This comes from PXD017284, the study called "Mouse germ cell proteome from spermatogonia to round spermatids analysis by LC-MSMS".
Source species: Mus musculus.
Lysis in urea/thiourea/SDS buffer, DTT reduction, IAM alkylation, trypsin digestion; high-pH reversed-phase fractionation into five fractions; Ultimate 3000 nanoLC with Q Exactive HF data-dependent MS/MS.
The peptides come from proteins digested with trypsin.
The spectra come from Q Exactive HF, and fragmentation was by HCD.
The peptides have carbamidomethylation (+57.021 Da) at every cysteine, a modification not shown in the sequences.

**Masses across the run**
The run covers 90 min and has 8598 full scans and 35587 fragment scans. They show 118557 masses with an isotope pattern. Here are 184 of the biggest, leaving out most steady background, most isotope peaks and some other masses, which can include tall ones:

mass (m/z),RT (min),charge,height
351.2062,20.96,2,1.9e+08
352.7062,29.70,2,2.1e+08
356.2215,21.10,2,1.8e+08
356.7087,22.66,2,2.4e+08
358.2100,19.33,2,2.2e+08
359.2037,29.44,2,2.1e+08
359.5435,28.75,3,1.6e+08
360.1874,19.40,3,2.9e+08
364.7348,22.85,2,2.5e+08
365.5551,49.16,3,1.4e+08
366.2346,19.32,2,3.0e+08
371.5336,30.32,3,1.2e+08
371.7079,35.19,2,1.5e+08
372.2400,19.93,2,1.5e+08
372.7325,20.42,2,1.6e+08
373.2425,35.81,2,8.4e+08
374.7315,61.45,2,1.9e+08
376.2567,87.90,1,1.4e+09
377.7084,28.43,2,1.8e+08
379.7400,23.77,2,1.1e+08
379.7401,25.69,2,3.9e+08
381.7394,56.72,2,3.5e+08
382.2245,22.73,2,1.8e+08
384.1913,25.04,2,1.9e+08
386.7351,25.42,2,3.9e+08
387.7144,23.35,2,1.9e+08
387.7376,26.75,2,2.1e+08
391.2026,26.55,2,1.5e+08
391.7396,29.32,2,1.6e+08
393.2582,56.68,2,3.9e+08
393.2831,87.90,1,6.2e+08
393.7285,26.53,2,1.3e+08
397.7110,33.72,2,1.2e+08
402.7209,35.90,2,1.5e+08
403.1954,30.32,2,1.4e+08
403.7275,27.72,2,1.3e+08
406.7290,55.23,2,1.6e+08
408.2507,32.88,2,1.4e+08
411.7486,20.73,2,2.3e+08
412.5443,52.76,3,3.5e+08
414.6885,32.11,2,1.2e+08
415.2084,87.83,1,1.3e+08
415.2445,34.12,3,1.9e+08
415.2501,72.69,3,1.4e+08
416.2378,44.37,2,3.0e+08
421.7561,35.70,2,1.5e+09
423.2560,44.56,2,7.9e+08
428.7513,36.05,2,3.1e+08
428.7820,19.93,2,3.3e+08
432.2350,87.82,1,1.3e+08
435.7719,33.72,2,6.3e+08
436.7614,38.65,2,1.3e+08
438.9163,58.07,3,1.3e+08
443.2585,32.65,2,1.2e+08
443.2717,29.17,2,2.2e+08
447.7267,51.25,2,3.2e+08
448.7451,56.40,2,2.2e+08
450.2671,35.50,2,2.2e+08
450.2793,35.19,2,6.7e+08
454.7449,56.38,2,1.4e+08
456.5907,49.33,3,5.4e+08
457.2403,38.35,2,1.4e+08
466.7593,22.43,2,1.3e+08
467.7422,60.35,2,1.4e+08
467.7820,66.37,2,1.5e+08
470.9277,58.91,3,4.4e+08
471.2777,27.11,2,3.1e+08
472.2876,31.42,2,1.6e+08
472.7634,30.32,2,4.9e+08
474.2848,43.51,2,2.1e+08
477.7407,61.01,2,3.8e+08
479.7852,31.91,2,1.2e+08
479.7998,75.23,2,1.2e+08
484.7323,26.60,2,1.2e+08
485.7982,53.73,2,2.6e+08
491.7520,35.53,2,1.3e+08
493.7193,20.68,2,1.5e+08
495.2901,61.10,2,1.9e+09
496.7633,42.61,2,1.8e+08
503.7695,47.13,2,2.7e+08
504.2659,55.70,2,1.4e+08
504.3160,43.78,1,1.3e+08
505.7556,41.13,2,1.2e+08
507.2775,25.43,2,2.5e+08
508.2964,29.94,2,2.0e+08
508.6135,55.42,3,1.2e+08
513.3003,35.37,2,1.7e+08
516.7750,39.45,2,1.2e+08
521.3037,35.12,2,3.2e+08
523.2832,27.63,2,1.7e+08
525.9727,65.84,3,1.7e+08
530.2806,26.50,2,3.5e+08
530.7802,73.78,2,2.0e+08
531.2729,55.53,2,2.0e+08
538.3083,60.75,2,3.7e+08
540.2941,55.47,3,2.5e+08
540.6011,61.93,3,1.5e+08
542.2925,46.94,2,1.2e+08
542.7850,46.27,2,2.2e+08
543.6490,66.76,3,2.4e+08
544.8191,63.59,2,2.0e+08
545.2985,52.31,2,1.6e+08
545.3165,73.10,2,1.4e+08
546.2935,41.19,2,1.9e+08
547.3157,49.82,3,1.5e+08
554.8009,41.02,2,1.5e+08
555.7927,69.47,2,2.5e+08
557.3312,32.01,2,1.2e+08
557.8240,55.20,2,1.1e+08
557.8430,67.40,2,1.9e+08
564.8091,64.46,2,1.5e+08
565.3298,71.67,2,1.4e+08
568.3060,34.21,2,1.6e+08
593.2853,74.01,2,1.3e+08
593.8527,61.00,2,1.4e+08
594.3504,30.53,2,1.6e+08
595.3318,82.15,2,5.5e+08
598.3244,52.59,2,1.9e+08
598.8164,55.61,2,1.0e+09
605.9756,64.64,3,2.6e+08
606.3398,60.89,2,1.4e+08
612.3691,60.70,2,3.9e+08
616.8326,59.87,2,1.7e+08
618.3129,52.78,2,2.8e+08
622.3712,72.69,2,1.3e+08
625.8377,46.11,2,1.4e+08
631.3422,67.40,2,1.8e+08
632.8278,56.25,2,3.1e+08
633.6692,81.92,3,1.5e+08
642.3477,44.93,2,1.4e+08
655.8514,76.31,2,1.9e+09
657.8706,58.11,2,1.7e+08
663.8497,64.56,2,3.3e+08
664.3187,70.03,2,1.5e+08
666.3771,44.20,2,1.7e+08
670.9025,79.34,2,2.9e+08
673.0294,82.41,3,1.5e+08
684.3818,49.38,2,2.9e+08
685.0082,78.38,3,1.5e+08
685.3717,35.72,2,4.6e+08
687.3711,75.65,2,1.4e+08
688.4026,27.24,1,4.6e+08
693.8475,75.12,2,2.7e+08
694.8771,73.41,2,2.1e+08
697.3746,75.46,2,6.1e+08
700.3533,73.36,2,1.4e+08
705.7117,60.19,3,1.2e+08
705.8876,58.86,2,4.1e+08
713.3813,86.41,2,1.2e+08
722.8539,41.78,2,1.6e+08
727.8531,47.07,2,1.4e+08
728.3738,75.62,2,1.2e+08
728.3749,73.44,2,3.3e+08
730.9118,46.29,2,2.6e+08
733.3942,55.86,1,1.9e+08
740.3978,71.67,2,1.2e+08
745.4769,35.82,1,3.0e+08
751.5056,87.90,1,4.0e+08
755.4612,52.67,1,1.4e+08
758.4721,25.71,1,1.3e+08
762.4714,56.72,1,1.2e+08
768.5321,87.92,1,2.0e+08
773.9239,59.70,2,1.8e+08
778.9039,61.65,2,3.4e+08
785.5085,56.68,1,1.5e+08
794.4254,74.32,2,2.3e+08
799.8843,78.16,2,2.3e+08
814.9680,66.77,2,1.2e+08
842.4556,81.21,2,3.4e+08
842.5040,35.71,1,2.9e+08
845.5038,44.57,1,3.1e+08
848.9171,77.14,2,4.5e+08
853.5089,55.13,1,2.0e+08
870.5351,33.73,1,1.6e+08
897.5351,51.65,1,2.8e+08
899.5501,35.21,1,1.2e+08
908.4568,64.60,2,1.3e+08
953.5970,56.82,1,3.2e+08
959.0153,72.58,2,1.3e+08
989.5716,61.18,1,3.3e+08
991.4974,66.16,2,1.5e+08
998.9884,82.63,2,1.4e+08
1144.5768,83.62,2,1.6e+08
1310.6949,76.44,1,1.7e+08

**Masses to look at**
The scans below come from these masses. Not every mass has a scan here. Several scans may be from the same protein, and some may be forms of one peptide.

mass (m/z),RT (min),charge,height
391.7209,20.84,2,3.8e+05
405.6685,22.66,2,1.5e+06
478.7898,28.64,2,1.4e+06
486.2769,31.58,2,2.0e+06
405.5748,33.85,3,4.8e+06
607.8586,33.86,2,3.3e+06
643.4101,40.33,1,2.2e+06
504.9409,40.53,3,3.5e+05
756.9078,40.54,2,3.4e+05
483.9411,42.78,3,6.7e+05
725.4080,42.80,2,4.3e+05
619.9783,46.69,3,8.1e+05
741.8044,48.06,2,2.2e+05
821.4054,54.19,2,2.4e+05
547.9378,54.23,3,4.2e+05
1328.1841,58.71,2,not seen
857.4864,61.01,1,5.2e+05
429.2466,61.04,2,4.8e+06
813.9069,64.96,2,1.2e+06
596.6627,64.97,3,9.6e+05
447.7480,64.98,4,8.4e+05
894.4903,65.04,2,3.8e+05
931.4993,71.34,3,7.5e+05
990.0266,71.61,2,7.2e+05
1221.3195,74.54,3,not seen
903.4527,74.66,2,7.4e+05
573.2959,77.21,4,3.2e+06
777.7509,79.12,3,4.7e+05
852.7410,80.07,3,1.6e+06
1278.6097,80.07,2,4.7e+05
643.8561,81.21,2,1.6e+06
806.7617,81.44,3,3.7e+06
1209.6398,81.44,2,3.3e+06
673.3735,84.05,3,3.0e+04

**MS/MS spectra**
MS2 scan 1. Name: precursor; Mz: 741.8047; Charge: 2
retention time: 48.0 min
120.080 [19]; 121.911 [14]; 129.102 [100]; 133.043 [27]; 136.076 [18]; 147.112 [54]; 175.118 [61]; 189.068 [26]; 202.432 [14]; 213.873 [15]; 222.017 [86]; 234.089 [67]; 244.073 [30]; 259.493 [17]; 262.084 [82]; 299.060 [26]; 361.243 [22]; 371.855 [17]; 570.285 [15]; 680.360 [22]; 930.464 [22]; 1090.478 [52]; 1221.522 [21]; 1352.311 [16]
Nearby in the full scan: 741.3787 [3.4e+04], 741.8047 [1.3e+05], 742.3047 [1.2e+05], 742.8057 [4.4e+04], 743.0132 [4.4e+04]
Fragment annotation: y1 (147.11) | y3 (361.24) | y6 (680.36) | y9 (1090.48) | y10 (1221.52) | b2 (262.08) | y1-18 (129.10) | b2-18 (244.07) | a1 (133.04) | a2 (234.09) | Imm-Y (136.08)
Best match: CTMCSYSTMTLK
Confidence in the match: firm, 99%
Source protein: Zinc finger protein 462 (Znf462, B1AWL2)

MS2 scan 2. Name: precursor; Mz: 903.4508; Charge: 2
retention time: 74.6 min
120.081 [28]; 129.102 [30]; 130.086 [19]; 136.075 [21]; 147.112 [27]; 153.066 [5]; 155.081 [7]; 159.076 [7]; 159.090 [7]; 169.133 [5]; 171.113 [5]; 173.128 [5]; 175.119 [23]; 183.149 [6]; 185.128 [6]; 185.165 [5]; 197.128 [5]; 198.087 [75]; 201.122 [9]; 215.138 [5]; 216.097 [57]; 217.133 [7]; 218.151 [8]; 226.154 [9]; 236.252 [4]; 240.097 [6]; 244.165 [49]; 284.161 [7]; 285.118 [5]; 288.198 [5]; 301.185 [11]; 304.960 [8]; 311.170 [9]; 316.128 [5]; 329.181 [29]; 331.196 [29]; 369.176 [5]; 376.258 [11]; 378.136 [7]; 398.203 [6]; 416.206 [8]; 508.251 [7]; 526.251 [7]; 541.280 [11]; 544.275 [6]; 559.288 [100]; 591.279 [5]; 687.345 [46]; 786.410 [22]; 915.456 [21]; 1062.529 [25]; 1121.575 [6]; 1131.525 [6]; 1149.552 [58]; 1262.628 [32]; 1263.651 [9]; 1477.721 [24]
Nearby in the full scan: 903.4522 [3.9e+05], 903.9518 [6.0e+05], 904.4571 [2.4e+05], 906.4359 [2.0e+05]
Fragment annotation: y1 (147.11) | y2 (244.17) | y3 (331.20) | y5 (559.29) | y7 (687.35) | y8 (786.41) | y9 (915.46) | y10 (1062.53) | y11 (1149.55) | y12 (1262.63) | y14 (1477.72) | b3 (216.10) | b4 (329.18) | b5 (416.21) | b6 (544.28) | y1-18 (129.10) | y1-17 (130.09) | y2-18 (226.15) | y5-18 (541.28) | y11-18 (1131.53) | b3-18 (198.09) | b4-18 (311.17) | b5-18 (398.20) | b6-18 (526.25) | a4 (301.19) | internal SA (159.08) | internal LS-28 (173.13) | internal AL (185.13) | internal LS (201.12) | internal PMS (316.13) | Imm-F (120.08)
Best match: GSALSQLSFEVGAPMSPK
Confidence in the match: firm, 99%
Source protein: Zinc finger protein 462 (Znf462, B1AWL2)

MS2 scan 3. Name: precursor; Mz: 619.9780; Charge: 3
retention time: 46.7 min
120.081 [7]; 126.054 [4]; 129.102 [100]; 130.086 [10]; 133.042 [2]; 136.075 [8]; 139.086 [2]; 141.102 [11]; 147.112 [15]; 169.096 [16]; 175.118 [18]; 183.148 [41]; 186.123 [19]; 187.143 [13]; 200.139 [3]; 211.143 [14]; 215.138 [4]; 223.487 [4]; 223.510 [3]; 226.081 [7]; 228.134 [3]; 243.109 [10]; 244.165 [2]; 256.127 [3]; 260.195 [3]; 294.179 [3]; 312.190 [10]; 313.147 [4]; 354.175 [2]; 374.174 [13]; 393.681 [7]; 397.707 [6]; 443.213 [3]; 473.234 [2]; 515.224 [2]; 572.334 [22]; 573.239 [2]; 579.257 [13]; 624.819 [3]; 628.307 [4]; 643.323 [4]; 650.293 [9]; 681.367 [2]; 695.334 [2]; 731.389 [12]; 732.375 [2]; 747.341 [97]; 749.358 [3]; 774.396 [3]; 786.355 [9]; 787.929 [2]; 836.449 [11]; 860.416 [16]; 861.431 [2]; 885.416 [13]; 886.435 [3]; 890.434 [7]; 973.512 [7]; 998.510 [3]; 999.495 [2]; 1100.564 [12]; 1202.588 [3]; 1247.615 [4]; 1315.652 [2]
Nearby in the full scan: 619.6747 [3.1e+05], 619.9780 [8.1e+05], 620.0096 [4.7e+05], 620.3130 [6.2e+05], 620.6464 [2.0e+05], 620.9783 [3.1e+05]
Fragment annotation: y1 (175.12) | y5 (579.26) | y6 (650.29) | y7 (747.34) | y7^2 (374.17) | y8 (860.42) | y9 (973.51) | b2 (243.11) | b7 (786.36) | b7^2 (393.68) | b8 (885.42) | b8^2 (443.21) | b9 (998.51) | b2-17 (226.08) | b3-17 (354.18) | internal PAS (256.13) | internal PASCV (515.22) | internal PASCVL (628.31) | Imm-C(cam) (133.04)
Best match: NQKPASCVLLPASGMER
Confidence in the match: firm, 99%
Source protein: Zinc finger protein 462 (Znf462, B1AWL2)

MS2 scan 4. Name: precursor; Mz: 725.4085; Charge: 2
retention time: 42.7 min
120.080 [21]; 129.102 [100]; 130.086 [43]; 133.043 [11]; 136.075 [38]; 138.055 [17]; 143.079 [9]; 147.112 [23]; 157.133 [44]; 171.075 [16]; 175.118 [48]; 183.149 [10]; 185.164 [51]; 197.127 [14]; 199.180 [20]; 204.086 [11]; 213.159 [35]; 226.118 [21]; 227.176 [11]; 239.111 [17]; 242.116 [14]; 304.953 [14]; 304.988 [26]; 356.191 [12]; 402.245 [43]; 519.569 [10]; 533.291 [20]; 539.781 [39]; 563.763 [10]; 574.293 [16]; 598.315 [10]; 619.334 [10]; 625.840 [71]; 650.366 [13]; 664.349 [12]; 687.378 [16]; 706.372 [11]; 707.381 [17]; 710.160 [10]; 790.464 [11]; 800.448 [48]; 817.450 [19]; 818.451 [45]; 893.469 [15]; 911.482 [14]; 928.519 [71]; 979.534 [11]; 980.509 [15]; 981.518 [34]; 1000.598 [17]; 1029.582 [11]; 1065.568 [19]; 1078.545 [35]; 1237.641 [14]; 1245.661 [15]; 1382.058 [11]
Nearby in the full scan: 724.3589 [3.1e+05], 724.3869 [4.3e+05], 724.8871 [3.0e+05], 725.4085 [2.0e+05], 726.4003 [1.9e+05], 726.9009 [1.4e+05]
Fragment annotation: y1 (175.12) | y3 (402.25) | y5 (574.29) | y6 (687.38) | y8 (928.52) | y9 (1065.57) | y9^2 (533.29) | y11^2 (619.33) | b2 (213.16) | b6 (650.37) | y8-17 (911.48) | a2 (185.16)
Best match: IVATHQLLGDVQR
Confidence in the match: firm, 99%
Source protein: PHD finger protein 20 (Phf20, Q8BLG0)

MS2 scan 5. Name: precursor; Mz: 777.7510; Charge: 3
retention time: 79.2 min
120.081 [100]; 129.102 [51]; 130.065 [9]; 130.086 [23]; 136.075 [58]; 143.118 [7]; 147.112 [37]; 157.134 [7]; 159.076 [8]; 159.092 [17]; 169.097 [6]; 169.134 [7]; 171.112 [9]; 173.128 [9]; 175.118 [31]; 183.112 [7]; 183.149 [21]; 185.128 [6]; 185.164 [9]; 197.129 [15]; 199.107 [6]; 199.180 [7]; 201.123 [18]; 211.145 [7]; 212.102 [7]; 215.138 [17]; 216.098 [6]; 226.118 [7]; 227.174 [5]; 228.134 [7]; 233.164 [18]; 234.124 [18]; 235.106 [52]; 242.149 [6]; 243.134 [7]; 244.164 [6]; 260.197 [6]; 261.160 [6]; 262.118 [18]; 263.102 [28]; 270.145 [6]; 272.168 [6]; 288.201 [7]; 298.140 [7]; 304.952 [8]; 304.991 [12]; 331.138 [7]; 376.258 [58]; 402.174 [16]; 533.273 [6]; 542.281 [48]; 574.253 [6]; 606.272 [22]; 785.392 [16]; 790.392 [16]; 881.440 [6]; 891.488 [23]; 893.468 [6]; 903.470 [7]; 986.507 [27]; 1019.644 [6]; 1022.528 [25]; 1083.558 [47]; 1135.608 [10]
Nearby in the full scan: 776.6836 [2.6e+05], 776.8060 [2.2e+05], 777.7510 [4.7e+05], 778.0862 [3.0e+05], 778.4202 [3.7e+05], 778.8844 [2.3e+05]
Fragment annotation: y1 (175.12) | y2 (288.20) | y8 (986.51) | y9 (1083.56) | y9^2 (542.28) | b2 (243.13) | b8 (891.49) | b9 (1022.53) | b10 (1135.61) | y9-18^2 (533.27) | a2 (215.14) | Imm-Y (136.08)
Best match: LEAVHEVLMLLPPAHYETLR
Confidence in the match: good, 90%
Source protein: Beta-chimaerin (Chn2, Q80XD1)

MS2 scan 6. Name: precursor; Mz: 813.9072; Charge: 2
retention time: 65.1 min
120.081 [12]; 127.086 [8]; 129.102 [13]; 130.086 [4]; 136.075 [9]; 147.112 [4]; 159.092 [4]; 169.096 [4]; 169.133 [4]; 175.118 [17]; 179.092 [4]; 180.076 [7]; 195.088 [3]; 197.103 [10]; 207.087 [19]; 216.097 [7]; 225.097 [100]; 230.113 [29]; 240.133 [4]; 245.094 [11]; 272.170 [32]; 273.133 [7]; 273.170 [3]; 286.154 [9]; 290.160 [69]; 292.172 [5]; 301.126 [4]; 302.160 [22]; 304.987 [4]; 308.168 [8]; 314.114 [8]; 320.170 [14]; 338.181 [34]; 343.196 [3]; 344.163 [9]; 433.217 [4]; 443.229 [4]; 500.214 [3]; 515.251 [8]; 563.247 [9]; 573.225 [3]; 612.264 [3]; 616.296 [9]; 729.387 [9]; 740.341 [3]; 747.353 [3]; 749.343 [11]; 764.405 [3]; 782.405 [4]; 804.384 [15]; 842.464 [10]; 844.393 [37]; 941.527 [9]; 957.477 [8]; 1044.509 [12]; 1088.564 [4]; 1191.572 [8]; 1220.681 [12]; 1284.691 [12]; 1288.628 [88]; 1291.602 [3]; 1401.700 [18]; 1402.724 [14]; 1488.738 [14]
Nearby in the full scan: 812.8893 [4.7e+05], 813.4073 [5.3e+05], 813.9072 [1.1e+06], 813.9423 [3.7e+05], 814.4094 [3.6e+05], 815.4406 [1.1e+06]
Fragment annotation: y1 (175.12) | y2 (272.17) | y7 (844.39) | y8 (957.48) | y9 (1044.51) | y10 (1191.57) | y11 (1288.63) | y12 (1401.70) | y13 (1488.74) | b2 (225.10) | b3 (338.18) | b2-18 (207.09) | b3-18 (320.17) | b7-18 (764.41) | a2 (197.10) | internal SQ (216.10) | Imm-F (120.08)
Best match: HSLPFSLPSQMEPR with an M+1 precursor
Confidence in the match: firm, 99%
Source protein: E3 ubiquitin-protein ligase CBL (Cbl, P22682)

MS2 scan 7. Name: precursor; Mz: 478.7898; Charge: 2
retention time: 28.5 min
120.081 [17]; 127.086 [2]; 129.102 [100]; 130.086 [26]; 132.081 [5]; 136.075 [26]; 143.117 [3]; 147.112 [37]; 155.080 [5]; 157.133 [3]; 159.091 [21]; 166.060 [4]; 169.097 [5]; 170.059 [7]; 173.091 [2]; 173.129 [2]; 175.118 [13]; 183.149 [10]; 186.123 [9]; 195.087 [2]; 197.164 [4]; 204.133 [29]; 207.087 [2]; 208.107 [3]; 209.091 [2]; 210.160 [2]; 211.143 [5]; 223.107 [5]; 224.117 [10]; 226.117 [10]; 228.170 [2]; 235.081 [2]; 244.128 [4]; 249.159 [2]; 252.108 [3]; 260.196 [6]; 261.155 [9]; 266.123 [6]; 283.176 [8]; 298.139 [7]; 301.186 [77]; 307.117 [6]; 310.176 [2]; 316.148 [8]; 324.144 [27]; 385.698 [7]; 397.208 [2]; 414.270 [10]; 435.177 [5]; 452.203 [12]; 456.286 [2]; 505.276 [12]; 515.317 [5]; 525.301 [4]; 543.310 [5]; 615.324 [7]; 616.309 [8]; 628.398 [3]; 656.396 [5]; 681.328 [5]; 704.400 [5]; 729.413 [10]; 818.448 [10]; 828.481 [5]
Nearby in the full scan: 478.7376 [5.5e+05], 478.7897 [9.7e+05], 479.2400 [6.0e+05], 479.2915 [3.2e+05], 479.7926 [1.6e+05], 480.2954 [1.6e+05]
Fragment annotation: y1 (147.11) | y2 (204.13) | y3 (301.19) | y4 (414.27) | y7 (729.41) | y8 (828.48) | b2 (228.17) | b5 (543.31) | b6 (656.40) | y1-18 (129.10) | y1-17 (130.09) | y2-18 (186.12) | y3-18 (283.18) | b2-18 (210.16) | b2-17 (211.14) | b5-18 (525.30) | a5 (515.32) | a6 (628.40) | internal DSI-18 (298.14) | internal DSI (316.15)
Best match: KVDSILPGK
Confidence in the match: firm, 99%
Source protein: FAD-dependent oxidoreductase domain-containing protein 1 (Foxred1, Q3TQB2)

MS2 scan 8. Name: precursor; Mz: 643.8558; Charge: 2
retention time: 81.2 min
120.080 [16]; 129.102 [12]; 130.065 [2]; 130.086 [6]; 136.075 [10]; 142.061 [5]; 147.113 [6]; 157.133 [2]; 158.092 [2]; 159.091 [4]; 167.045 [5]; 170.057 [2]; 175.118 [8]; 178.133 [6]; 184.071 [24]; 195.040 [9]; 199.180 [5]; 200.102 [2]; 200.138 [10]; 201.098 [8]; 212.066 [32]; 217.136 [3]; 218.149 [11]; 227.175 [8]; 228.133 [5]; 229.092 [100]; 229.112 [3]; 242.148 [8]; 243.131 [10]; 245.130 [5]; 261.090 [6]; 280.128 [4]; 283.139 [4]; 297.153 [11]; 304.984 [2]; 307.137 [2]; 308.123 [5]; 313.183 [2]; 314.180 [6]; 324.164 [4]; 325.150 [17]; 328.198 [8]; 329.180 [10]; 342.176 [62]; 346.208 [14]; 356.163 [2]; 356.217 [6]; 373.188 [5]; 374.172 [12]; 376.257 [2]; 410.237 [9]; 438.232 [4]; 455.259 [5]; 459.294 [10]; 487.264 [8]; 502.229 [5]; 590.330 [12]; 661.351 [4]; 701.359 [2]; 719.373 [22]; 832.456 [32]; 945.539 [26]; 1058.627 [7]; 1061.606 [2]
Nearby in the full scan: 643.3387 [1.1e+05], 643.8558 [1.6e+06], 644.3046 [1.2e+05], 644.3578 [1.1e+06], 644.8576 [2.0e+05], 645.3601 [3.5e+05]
Fragment annotation: y1 (147.11) | y2 (218.15) | y3 (346.21) | y4 (459.29) | y5 (590.33) | y6 (719.37) | y7 (832.46) | y8 (945.54) | y9 (1058.63) | b2 (229.09) | b3 (342.18) | b4 (455.26) | y1-18 (129.10) | y1-17 (130.09) | y2-18 (200.14) | y3-18 (328.20) | y3-17 (329.18) | y6-18 (701.36) | b2-17 (212.07) | b3-18 (324.16) | b3-17 (325.15) | b4-17 (438.23) | a2 (201.10) | a3 (314.18) | internal LL-28 (199.18) | internal QA (200.10) | internal ML-28 (217.14) | internal LL (227.18) | internal NL (228.13) | internal LQ (242.15) | internal IE (243.13) | internal ML (245.13) | internal EM (261.09) | internal IEM-18 (356.16) | internal LIE (356.22) | internal MLQ (373.19) | internal IEM (374.17) | internal EMLQ (502.23)
Best match: NNLLIEMLQAK
Confidence in the match: firm, 99%
Source protein: Steroidogenic factor 1 (Nr5a1, P33242)

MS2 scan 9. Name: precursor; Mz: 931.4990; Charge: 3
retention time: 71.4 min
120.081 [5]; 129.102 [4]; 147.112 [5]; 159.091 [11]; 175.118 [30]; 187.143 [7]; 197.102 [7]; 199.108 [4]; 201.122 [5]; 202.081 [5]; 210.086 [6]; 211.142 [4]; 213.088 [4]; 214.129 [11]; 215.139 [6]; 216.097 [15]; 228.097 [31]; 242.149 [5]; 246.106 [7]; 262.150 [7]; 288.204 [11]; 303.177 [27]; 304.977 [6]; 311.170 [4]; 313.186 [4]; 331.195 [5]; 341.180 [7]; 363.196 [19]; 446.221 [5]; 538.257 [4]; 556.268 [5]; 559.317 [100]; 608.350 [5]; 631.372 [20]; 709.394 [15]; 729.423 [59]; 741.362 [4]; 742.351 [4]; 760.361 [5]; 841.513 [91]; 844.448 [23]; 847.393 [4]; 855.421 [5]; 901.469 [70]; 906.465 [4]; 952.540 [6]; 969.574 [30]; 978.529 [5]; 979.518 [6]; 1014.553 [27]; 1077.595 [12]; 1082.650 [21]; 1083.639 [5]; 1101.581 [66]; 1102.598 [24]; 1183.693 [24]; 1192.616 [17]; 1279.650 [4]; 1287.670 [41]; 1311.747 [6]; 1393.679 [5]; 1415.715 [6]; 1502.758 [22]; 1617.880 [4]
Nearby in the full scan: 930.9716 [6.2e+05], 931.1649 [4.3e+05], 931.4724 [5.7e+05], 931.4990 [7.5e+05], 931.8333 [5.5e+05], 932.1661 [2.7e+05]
Fragment annotation: y1 (175.12) | y2 (288.20) | y5 (631.37) | y7 (841.51) | y8 (969.57) | y9 (1082.65) | y10 (1183.69) | y11 (1311.75) | b2 (214.13) | b6 (608.35) | b7 (709.39) | b10 (978.53) | b11 (1077.60) | b12 (1192.62) | b13 (1279.65) | b14 (1393.68) | b17^2 (855.42) | y8-17 (952.54) | b2-17 (197.10)
Best match: GRPPSITPTAVDSNSQTLQPITLELR with an M+1 precursor
Confidence in the match: firm, 99%
Source protein: PHD finger protein 20 (Phf20, Q8BLG0)

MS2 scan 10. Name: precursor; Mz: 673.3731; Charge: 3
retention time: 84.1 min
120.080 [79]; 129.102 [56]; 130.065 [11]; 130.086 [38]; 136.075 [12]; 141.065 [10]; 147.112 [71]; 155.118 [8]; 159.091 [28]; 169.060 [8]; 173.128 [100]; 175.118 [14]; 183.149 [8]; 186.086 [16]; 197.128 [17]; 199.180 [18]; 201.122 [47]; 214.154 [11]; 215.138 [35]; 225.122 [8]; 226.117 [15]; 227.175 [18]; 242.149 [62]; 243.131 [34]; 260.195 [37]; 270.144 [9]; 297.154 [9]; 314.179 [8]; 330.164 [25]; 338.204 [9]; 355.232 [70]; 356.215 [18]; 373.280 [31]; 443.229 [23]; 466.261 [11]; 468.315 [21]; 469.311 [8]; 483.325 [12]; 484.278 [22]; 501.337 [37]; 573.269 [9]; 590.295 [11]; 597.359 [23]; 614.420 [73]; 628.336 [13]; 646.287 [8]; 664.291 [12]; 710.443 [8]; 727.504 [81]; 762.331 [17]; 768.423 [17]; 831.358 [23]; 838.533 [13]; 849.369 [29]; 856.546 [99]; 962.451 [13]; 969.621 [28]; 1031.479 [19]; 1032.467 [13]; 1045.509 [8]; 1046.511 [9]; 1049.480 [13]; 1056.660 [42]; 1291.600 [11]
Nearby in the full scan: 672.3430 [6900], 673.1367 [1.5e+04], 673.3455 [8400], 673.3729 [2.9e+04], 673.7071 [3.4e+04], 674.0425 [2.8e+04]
Fragment annotation: y1 (147.11) | y2 (260.20) | y3 (373.28) | y4 (501.34) | y5 (614.42) | y6 (727.50) | y7 (856.55) | y8 (969.62) | y9 (1056.66) | b2 (186.09) | b3 (314.18) | b5 (590.30) | b7 (762.33) | b8 (849.37) | b9 (962.45) | b10 (1049.48) | b12 (1291.60) | y1-18 (129.10) | y1-17 (130.09) | y4-18 (483.33) | y7-18 (838.53) | b2-17 (169.06) | b3-17 (297.15) | b5-17 (573.27) | b8-18 (831.36) | b10-18 (1031.48) | b10-17 (1032.47) | internal SL-28 (173.13) | internal IL-28 (199.18) | internal SL (201.12) | internal LQ-28 (214.15) | internal LE-28 (215.14) | internal LE-18 (225.12) | internal IL (227.18) | internal LQ (242.15) | internal LE (243.13) | internal SLE (330.16) | internal LEI-18 (338.20) | internal ILQ (355.23) | internal LEI (356.22) | internal ILQI (468.32) | Imm-F (120.08)
Best match: ANKEFGDSLSLEILQIIK
Confidence in the match: firm, 99%
Source protein: Signal recognition particle subunit SRP68 (Srp68, Q8BMA6)

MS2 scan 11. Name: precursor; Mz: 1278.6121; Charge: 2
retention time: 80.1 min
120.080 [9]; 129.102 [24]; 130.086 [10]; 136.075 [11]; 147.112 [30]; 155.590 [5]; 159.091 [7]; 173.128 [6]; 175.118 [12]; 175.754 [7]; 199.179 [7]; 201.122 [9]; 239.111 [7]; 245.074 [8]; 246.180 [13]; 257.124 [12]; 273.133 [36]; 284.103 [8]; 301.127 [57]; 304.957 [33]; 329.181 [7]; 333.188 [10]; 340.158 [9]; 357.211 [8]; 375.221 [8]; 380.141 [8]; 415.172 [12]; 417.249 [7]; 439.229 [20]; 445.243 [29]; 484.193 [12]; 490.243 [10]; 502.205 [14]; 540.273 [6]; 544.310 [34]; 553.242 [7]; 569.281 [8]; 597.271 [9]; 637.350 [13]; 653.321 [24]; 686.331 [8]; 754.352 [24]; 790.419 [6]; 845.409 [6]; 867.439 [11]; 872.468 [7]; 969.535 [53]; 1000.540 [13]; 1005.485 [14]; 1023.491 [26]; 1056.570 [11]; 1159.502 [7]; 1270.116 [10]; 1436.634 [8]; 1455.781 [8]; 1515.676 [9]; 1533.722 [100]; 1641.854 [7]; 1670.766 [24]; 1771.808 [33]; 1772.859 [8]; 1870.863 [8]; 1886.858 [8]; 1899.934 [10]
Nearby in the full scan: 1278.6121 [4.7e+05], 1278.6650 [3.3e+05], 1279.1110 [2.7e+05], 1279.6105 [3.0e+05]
Fragment annotation: y1 (147.11) | y2 (246.18) | y3 (375.22) | y4 (490.24) | y5 (653.32) | y6 (754.35) | y7 (867.44) | y13 (1533.72) | y14 (1670.77) | y15 (1771.81) | y16 (1870.86) | b2 (301.13) | b3 (415.17) | b4 (502.21) | b6 (686.33) | b9 (1023.49) | b15^2 (845.41) | y1-18 (129.10) | y1-17 (130.09) | y3-18 (357.21) | b2-17 (284.10) | b4-18 (484.19) | b5-18 (597.27) | b9-18 (1005.49) | b17-17 (1886.86) | a2 (273.13) | prec-17^2 (1270.12) | internal SL-28 (173.13) | internal SL (201.12) | internal TH (239.11) | internal DE (245.07) | internal TYD (380.14) | Imm-F (120.08) | Imm-Y (136.08) | Imm-W (159.09)
Best match: NWNSLAVTHPGYMAFLTYDEVK
Confidence in the match: firm, 99%
Source protein: E3 ubiquitin-protein ligase CBL (Cbl, P22682)

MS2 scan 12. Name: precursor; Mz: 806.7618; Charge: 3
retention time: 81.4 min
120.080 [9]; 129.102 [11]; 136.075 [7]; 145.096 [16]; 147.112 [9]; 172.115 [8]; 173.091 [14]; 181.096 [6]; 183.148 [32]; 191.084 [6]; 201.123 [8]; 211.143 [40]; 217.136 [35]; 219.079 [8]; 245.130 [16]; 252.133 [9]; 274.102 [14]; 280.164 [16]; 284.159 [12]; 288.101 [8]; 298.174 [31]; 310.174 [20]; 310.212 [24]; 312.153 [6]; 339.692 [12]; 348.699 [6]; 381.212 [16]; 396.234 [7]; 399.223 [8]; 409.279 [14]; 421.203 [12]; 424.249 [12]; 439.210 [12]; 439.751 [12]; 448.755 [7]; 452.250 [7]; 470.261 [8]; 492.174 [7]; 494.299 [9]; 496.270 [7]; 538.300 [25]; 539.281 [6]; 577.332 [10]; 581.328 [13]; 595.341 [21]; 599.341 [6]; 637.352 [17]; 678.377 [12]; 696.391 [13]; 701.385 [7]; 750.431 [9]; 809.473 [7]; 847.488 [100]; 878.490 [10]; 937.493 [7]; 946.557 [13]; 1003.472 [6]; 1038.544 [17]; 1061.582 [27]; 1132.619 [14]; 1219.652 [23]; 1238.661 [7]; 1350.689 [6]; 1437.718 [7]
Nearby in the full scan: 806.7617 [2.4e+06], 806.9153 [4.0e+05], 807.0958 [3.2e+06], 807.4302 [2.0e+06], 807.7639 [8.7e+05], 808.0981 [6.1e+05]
Fragment annotation: y1 (147.11) | y2 (310.17) | y5 (637.35) | y6 (750.43) | y7 (847.49) | y7^2 (424.25) | y8 (946.56) | y9 (1061.58) | y10 (1132.62) | y11 (1219.65) | y12 (1350.69) | y13 (1437.72) | b2 (173.09) | b5 (470.26) | y1-18 (129.10) | y3-18 (421.20) | b3-18 (252.13) | b5-18 (452.25) | a2 (145.10) | internal SAD (274.10) | internal PLS-18 (280.16) | internal PLS (298.17) | internal VPL (310.21) | internal DVP (312.15) | internal TPLS (399.22) | internal VPLV (409.28) | internal PLSPT (496.27) | internal PLSPTV (595.34) | internal PTVTLS (599.34) | internal PLVVEY (701.39) | Imm-Y (136.08)
Best match: ATPLSPTVTLSMSADVPLVVEYK
Confidence in the match: firm, 99%
Source protein: Proliferating cell nuclear antigen (Pcna, P17918)

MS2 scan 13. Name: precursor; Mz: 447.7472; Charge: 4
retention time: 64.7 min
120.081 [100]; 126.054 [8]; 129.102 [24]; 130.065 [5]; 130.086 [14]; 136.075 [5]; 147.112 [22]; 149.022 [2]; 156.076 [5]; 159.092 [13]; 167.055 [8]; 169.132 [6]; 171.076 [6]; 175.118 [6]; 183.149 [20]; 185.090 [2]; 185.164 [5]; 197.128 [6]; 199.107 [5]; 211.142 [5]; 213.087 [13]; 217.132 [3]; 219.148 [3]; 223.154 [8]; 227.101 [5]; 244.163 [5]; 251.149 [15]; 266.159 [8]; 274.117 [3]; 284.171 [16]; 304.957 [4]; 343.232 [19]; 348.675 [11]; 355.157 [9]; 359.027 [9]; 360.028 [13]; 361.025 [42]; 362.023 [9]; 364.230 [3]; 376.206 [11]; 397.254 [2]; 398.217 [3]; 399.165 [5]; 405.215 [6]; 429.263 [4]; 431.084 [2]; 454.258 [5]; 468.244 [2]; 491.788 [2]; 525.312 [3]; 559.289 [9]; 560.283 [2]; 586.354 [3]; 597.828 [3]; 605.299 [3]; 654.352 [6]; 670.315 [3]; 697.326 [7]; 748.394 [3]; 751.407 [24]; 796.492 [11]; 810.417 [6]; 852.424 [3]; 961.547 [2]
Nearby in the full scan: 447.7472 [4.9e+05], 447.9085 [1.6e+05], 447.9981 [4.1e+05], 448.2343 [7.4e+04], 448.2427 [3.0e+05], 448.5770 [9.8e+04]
Fragment annotation: y1 (147.11) | y2 (284.17) | y3 (397.25) | y4 (525.31) | y5 (654.35) | y6 (751.41) | y6^2 (376.21) | y8 (961.55) | y1-18 (129.10) | y1-17 (130.09) | y2-18 (266.16) | y10-17^2 (597.83) | b5-18 (559.29) | b6-17 (697.33) | b6-18^2 (348.68) | b7-17 (810.42) | b7-18^2 (405.22) | internal LP-28 (183.15) | internal PE-28 (199.11) | internal LP (211.14) | internal LH-28 (223.15) | internal PE (227.10) | internal LH (251.15) | internal PEQ (355.16) | internal LHL (364.23) | internal FLH (398.22) | internal LPEQ (468.24) | internal PEQIH (605.30) | Imm-F (120.08)
Best match: QSTFLHLPLPEQIHK
Confidence in the match: firm, 99%
Source protein: Integrator complex subunit 4 (Ints4, Q8CIM8)

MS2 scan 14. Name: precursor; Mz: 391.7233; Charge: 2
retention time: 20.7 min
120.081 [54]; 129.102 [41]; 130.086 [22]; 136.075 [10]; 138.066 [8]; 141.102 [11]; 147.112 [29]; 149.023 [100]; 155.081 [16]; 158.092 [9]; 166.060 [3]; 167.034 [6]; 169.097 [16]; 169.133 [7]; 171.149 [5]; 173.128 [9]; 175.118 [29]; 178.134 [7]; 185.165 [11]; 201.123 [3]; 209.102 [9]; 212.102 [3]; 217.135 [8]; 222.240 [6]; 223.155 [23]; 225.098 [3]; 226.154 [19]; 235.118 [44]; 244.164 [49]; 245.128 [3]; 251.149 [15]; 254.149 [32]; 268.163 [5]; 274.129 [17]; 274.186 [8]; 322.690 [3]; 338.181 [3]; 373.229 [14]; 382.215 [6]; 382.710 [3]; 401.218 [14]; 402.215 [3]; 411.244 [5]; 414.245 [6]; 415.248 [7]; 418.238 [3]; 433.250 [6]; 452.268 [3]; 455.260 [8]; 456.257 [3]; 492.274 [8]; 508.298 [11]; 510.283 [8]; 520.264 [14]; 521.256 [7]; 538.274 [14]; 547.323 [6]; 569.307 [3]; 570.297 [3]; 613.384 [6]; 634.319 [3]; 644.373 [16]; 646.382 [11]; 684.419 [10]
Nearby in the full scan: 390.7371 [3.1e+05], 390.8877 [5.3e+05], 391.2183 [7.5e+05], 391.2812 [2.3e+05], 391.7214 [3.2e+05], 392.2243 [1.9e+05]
Fragment annotation: y1 (147.11) | y2 (244.16) | y5 (547.32) | y6 (644.37) | y6^2 (322.69) | b2 (235.12) | b5 (538.27) | y1-18 (129.10) | y1-17 (130.09) | y2-18 (226.15) | b3-18 (274.13) | b5-18 (520.26) | a5 (510.28) | prec-18^2 (382.22) | prec-17^2 (382.71) | internal PGV (254.15) | internal PGVF (401.22) | Imm-F (120.08)
Best match: HPGVFPK with an M+1 precursor
Confidence in the match: good, 90%
Source protein: Zinc finger protein 462 (Znf462, B1AWL2)

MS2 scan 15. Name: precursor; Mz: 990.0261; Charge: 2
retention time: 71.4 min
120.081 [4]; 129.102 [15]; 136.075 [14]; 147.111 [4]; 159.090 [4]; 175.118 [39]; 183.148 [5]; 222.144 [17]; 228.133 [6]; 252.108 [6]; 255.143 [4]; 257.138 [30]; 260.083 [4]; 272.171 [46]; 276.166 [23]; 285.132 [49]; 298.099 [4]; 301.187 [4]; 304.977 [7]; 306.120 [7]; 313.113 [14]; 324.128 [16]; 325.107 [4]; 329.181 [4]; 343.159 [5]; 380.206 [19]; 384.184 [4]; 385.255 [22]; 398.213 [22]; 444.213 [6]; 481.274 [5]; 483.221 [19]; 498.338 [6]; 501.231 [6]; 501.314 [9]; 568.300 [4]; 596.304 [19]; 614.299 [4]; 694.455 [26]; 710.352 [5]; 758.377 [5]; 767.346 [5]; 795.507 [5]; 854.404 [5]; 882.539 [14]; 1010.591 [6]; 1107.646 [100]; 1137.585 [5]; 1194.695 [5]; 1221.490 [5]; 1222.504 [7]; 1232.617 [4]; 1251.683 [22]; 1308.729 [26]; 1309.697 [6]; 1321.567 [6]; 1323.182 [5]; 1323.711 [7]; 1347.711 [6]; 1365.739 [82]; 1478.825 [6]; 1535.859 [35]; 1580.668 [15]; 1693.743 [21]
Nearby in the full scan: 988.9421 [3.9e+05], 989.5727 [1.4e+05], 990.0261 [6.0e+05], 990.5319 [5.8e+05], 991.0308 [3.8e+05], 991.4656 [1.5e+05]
Fragment annotation: y1 (175.12) | y2 (272.17) | y3 (385.26) | y4 (498.34) | y6 (694.46) | y7 (795.51) | y8 (882.54) | y10 (1010.59) | y11 (1107.65) | y12 (1194.70) | y13 (1251.68) | y14 (1308.73) | y15 (1365.74) | y16 (1478.83) | y17 (1535.86) | b5 (444.21) | b6 (501.23) | y2-17 (255.14) | b4-18 (313.11) | b6-18 (483.22) | b7-18 (596.30) | b9-18 (710.35) | b11-18 (854.40) | internal GLG (228.13) | internal GTGL (329.18)
Best match: DGTGLGLGGGSPGASTPVLLPR
Confidence in the match: firm, 99%
Source protein: FHF complex subunit HOOK-interacting protein 1B (Fhip1b, Q3U2I3)

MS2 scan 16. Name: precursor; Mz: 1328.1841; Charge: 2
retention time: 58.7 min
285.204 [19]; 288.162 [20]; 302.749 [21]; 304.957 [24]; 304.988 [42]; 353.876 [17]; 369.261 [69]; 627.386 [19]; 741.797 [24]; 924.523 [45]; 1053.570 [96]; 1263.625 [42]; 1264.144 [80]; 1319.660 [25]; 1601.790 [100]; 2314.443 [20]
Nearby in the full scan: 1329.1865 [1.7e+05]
Fragment annotation: y5 (627.39) | y8 (924.52) | y9 (1053.57) | b3 (369.26) | b16 (1601.79) | y2-18 (285.20)
Best match: VLRPPGGGSNFSLGFDEPAEQPVRK with an M+1 precursor
Confidence in the match: tentative, 60%
Source protein: Jupiter microtubule associated homolog 1 (Jpt1, P97825), if the peptide is right

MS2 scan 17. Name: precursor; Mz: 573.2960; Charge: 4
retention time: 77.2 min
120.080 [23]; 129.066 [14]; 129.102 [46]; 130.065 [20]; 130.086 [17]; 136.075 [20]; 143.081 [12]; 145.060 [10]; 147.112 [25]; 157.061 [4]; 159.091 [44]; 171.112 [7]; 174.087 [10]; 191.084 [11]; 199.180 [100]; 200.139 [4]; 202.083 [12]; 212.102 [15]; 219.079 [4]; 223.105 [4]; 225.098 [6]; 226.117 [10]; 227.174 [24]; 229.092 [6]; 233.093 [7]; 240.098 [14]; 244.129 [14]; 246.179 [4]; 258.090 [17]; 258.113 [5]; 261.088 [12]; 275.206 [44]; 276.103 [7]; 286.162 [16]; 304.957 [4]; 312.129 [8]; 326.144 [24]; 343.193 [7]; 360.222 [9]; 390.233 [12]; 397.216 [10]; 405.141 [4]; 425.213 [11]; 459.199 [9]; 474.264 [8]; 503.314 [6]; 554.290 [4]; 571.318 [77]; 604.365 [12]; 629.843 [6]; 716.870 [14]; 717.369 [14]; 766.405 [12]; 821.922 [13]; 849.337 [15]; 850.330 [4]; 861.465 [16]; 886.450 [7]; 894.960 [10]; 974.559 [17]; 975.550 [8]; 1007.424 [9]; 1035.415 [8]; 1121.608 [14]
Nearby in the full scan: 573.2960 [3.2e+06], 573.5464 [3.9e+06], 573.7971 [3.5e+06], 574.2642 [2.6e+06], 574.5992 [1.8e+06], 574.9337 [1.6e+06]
Fragment annotation: y1 (147.11) | y2 (275.21) | y3 (390.23) | y4 (503.31) | y5 (604.37) | y7 (861.47) | y8 (974.56) | y9 (1121.61) | y10^2 (629.84) | y12^2 (716.87) | y13^2 (766.41) | y15^2 (894.96) | b2 (227.17) | y1-18 (129.10) | y1-17 (130.09) | y14-17^2 (821.92) | y15-17^2 (886.45) | a2 (199.18) | internal SSH (312.13) | internal GSME (405.14) | internal SSHF (459.20) | Imm-F (120.08) | y12^2 iso1 (717.37)
Best match: LLGSMEQVSSHFLEQTLDKK
Confidence in the match: firm, 99%
Source protein: Integrator complex subunit 4 (Ints4, Q8CIM8)

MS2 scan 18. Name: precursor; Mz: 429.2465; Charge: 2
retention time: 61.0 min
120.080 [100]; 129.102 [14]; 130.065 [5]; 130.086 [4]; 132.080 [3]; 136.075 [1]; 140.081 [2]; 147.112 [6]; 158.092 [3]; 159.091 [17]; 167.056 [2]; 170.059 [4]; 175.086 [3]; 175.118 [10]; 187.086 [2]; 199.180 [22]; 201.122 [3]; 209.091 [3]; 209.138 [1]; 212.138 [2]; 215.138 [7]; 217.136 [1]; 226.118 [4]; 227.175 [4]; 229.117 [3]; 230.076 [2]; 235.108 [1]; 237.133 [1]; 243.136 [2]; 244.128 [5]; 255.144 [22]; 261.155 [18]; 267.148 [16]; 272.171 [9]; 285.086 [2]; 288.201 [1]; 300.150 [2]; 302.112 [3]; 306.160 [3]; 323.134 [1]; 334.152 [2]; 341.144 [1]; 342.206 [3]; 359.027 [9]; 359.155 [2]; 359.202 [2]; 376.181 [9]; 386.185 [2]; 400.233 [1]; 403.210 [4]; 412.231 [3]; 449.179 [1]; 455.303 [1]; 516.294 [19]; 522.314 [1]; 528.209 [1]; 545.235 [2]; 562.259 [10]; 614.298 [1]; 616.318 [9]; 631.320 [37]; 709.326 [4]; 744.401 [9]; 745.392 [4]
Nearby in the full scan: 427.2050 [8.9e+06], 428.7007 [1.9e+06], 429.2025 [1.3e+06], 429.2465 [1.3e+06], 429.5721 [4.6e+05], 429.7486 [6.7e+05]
Fragment annotation: y1 (175.12) | y2 (272.17) | y3 (403.21) | y4 (516.29) | y5 (631.32) | y6 (744.40) | b2 (227.18) | y1-17 (158.09) | y2-17 (255.14) | y3-17 (386.19) | y5-17 (614.30) | a2 (199.18)
Best match: LLDLMPR
Confidence in the match: firm, 99%
Source protein: Integrator complex subunit 4 (Ints4, Q8CIM8)

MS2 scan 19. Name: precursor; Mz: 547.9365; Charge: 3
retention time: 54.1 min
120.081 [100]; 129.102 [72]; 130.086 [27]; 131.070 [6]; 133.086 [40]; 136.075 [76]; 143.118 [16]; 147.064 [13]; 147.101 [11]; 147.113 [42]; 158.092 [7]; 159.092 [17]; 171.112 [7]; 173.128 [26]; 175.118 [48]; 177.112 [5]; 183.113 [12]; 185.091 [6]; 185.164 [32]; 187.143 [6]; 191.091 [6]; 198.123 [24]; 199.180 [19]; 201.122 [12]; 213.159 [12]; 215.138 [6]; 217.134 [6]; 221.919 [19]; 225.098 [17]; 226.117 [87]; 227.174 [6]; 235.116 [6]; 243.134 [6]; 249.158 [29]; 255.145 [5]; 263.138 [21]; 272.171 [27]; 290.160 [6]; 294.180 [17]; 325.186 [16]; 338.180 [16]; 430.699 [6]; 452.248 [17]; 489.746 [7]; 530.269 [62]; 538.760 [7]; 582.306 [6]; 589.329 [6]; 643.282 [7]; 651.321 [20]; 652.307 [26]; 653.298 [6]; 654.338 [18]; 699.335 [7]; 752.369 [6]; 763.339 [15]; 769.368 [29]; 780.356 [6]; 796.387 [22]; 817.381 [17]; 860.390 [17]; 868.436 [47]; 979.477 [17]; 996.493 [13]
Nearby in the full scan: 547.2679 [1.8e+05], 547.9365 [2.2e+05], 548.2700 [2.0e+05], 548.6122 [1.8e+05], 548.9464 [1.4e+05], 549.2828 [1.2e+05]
Fragment annotation: y1 (175.12) | y2 (272.17) | y6 (763.34) | y7 (860.39) | y7^2 (430.70) | b2 (225.10) | b3 (338.18) | b5 (582.31) | y1-17 (158.09) | y2-17 (255.15) | y6-64 (699.34) | y7-64 (796.39) | b6-18 (651.32) | Imm-F (120.08)
Best match: HSLPFSLPSQM(ox)EPR
Confidence in the match: firm, 99%
Source protein: E3 ubiquitin-protein ligase CBL (Cbl, P22682)

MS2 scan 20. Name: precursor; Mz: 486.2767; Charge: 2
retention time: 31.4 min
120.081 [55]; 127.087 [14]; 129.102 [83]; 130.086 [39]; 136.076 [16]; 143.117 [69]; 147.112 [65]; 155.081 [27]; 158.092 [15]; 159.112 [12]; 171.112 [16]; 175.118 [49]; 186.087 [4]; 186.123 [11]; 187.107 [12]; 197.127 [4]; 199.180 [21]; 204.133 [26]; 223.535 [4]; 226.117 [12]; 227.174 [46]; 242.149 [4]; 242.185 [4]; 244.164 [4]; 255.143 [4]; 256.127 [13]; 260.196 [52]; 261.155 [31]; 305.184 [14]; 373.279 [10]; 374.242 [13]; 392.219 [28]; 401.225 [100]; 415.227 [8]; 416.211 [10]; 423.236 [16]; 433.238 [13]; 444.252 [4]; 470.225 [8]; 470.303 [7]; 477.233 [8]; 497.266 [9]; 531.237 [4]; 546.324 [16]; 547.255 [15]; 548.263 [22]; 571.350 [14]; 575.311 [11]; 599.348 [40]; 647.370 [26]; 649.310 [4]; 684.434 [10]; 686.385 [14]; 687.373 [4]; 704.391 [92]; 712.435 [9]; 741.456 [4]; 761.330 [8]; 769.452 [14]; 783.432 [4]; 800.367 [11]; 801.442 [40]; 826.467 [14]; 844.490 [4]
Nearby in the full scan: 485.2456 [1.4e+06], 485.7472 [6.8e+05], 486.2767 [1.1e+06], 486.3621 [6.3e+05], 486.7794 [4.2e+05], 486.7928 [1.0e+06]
Fragment annotation: y1 (147.11) | y3 (305.18) | y4 (433.24) | y5 (546.32) | y6 (647.37) | y7 (704.39) | y8 (801.44) | y8^2 (401.23) | b2 (171.11) | y1-18 (129.10) | y1-17 (130.09) | y4-18 (415.23) | y4-17 (416.21) | y7-18 (686.39) | y8-18 (783.43) | y8-18^2 (392.22) | a2 (143.12) | internal PG-28 (127.09) | internal PG (155.08) | internal QG-28 (158.09) | internal QG (186.09) | internal LQ (242.15) | internal PGT (256.13) | internal PGTLQ (497.27)
Best match: GLPGTLQGTK
Confidence in the match: firm, 98%
Source protein: FAD-dependent oxidoreductase domain-containing protein 1 (Foxred1, Q3TQB2)

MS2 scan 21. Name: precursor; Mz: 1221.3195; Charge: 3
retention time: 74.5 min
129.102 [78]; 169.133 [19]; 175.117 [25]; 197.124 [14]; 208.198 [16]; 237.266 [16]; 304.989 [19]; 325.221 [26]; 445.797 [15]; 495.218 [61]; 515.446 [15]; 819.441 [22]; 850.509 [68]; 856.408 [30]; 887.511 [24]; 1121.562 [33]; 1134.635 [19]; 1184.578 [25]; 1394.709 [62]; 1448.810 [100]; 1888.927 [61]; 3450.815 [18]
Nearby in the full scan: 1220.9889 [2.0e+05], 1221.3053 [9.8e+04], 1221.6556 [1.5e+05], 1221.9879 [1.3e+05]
Fragment annotation: y1 (175.12) | y8 (850.51) | y14 (1448.81) | b8 (856.41) | b12 (1184.58) | b14 (1394.71) | b20 (1888.93) | internal PVK (325.22) | internal PGPAGD (495.22)
Best match: ETSGRPLDSIGAPLPGPAGDPVKPTSLEAPPAPLLSR with an M+1 precursor
Confidence in the match: tentative, 60%
Source protein: Patatin-like phospholipase domain-containing protein 6 (Pnpla6, Q3TRM4), if the peptide is right

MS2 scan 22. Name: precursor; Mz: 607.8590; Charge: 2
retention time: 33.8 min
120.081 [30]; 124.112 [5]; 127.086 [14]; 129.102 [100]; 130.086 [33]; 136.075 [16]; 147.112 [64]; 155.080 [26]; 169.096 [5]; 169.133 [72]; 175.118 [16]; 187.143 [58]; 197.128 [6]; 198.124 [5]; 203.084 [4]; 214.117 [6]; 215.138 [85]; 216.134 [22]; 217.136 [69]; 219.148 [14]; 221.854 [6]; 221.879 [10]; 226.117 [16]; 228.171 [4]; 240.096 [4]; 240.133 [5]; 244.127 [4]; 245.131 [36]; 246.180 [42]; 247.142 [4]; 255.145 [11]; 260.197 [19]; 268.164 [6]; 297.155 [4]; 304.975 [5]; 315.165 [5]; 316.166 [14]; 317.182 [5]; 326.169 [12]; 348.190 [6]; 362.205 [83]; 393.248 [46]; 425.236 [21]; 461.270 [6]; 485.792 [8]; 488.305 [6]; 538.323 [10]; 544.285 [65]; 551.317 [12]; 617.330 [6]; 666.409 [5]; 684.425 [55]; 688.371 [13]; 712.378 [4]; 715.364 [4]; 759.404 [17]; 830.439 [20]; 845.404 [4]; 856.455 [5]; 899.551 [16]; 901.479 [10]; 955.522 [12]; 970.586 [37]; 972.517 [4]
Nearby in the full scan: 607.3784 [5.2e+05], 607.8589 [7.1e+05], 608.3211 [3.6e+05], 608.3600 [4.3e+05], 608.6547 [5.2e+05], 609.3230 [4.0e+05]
Fragment annotation: y1 (147.11) | y2 (260.20) | y4 (488.31) | y6 (684.43) | y8 (899.55) | y9 (970.59) | y10^2 (551.32) | b2 (245.13) | b3 (316.17) | b8 (856.46) | b9 (955.52) | y1-18 (129.10) | y1-17 (130.09) | y6-18 (666.41) | a2 (217.14) | internal PVE (326.17) | internal PVEV (425.24) | internal PVEVI (538.32)
Best match: LMASKPVEVIK
Confidence in the match: firm, 99%
Source protein: Integrator complex subunit 4 (Ints4, Q8CIM8)

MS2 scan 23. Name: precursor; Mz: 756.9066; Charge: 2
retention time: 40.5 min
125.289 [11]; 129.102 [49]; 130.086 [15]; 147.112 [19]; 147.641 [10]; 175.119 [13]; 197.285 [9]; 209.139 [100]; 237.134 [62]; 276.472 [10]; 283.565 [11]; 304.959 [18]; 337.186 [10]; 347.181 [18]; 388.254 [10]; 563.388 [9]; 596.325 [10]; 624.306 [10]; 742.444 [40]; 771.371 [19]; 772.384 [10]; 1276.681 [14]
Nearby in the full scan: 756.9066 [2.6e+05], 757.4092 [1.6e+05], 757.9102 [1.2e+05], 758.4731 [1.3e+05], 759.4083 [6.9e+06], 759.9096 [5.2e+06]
Fragment annotation: y1 (147.11) | y4 (388.25) | y8 (742.44) | y13 (1276.68) | b2 (237.13) | b7 (771.37) | y1-18 (129.10) | y1-17 (130.09) | b3-18 (347.18) | a2 (209.14)
Best match: HVQYGSVPAVSAAVK
Confidence in the match: good, 90%
Source protein: Zinc finger protein 462 (Znf462, B1AWL2)

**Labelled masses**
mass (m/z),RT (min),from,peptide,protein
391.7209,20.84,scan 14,HPGVFPK with an M+1 precursor,Znf462
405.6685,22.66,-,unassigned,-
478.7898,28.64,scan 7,KVDSILPGK,Foxred1
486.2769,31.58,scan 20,GLPGTLQGTK,Foxred1
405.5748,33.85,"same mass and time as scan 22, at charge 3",LMASKPVEVIK,Ints4
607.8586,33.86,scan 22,LMASKPVEVIK,Ints4
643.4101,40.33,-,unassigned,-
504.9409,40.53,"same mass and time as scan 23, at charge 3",HVQYGSVPAVSAAVK,Znf462
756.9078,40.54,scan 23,HVQYGSVPAVSAAVK,Znf462
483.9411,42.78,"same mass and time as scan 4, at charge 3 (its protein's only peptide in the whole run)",IVATHQLLGDVQR,Phf20 (rests on one peptide)
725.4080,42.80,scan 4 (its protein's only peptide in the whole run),IVATHQLLGDVQR,Phf20 (rests on one peptide)
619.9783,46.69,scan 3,NQKPASCVLLPASGMER,Znf462
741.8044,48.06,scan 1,CTMCSYSTMTLK,Znf462
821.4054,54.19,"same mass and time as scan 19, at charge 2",HSLPFSLPSQM(ox)EPR,Cbl
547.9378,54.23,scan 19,HSLPFSLPSQM(ox)EPR,Cbl
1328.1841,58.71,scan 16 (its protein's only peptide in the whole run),VLRPPGGGSNFSLGFDEPAEQPVRK with an M+1 precursor (uncertain),"Jpt1, if the peptide is right (rests on one peptide)"
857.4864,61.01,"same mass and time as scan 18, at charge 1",LLDLMPR,Ints4
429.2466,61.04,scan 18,LLDLMPR,Ints4
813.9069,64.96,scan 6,HSLPFSLPSQMEPR with an M+1 precursor,Cbl
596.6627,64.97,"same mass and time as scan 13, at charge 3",QSTFLHLPLPEQIHK,Ints4
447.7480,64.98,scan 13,QSTFLHLPLPEQIHK,Ints4
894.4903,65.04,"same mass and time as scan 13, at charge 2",QSTFLHLPLPEQIHK,Ints4
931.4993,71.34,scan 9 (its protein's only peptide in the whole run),GRPPSITPTAVDSNSQTLQPITLELR with an M+1 precursor,Phf20 (rests on one peptide)
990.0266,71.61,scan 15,DGTGLGLGGGSPGASTPVLLPR,Fhip1b
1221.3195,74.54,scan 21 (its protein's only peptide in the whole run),ETSGRPLDSIGAPLPGPAGDPVKPTSLEAPPAPLLSR with an M+1 precursor (uncertain),"Pnpla6, if the peptide is right (rests on one peptide)"
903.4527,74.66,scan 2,GSALSQLSFEVGAPMSPK,Znf462
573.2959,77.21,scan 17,LLGSMEQVSSHFLEQTLDKK,Ints4
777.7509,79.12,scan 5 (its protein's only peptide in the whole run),LEAVHEVLMLLPPAHYETLR,Chn2 (rests on one peptide)
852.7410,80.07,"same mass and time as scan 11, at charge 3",NWNSLAVTHPGYMAFLTYDEVK,Cbl
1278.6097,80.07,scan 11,NWNSLAVTHPGYMAFLTYDEVK,Cbl
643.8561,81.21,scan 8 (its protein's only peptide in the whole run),NNLLIEMLQAK,Nr5a1 (rests on one peptide)
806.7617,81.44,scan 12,ATPLSPTVTLSMSADVPLVVEYK,Pcna
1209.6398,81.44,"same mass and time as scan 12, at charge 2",ATPLSPTVTLSMSADVPLVVEYK,Pcna
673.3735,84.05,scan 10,ANKEFGDSLSLEILQIIK,Srp68

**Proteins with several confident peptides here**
- Scans 1, 2, 3, 14 and 23: 5 peptides of Zinc finger protein 462 (Znf462, B1AWL2). These scans cover residues 595-606, 1068-1085, 1230-1246, 1779-1785 and 1979-1993 of its 2495 residues.
- Scans 4 and 9: 2 peptides of PHD finger protein 20 (Phf20, Q8BLG0). These scans cover residues 261-286 and 742-754 of its 1010 residues.
- Scans 6, 11 and 19: 2 peptides of E3 ubiquitin-protein ligase CBL (Cbl, P22682). These scans cover residues 255-276 and 616-629 of its 913 residues.
- Scans 7 and 20: 2 peptides of FAD-dependent oxidoreductase domain-containing protein 1 (Foxred1, Q3TQB2). These scans cover residues 40-48 and 308-317 of its 487 residues.
- Scans 13, 17, 18 and 22: 4 peptides of Integrator complex subunit 4 (Ints4, Q8CIM8). These scans cover residues 306-325, 781-798 and 806-820 of its 964 residues.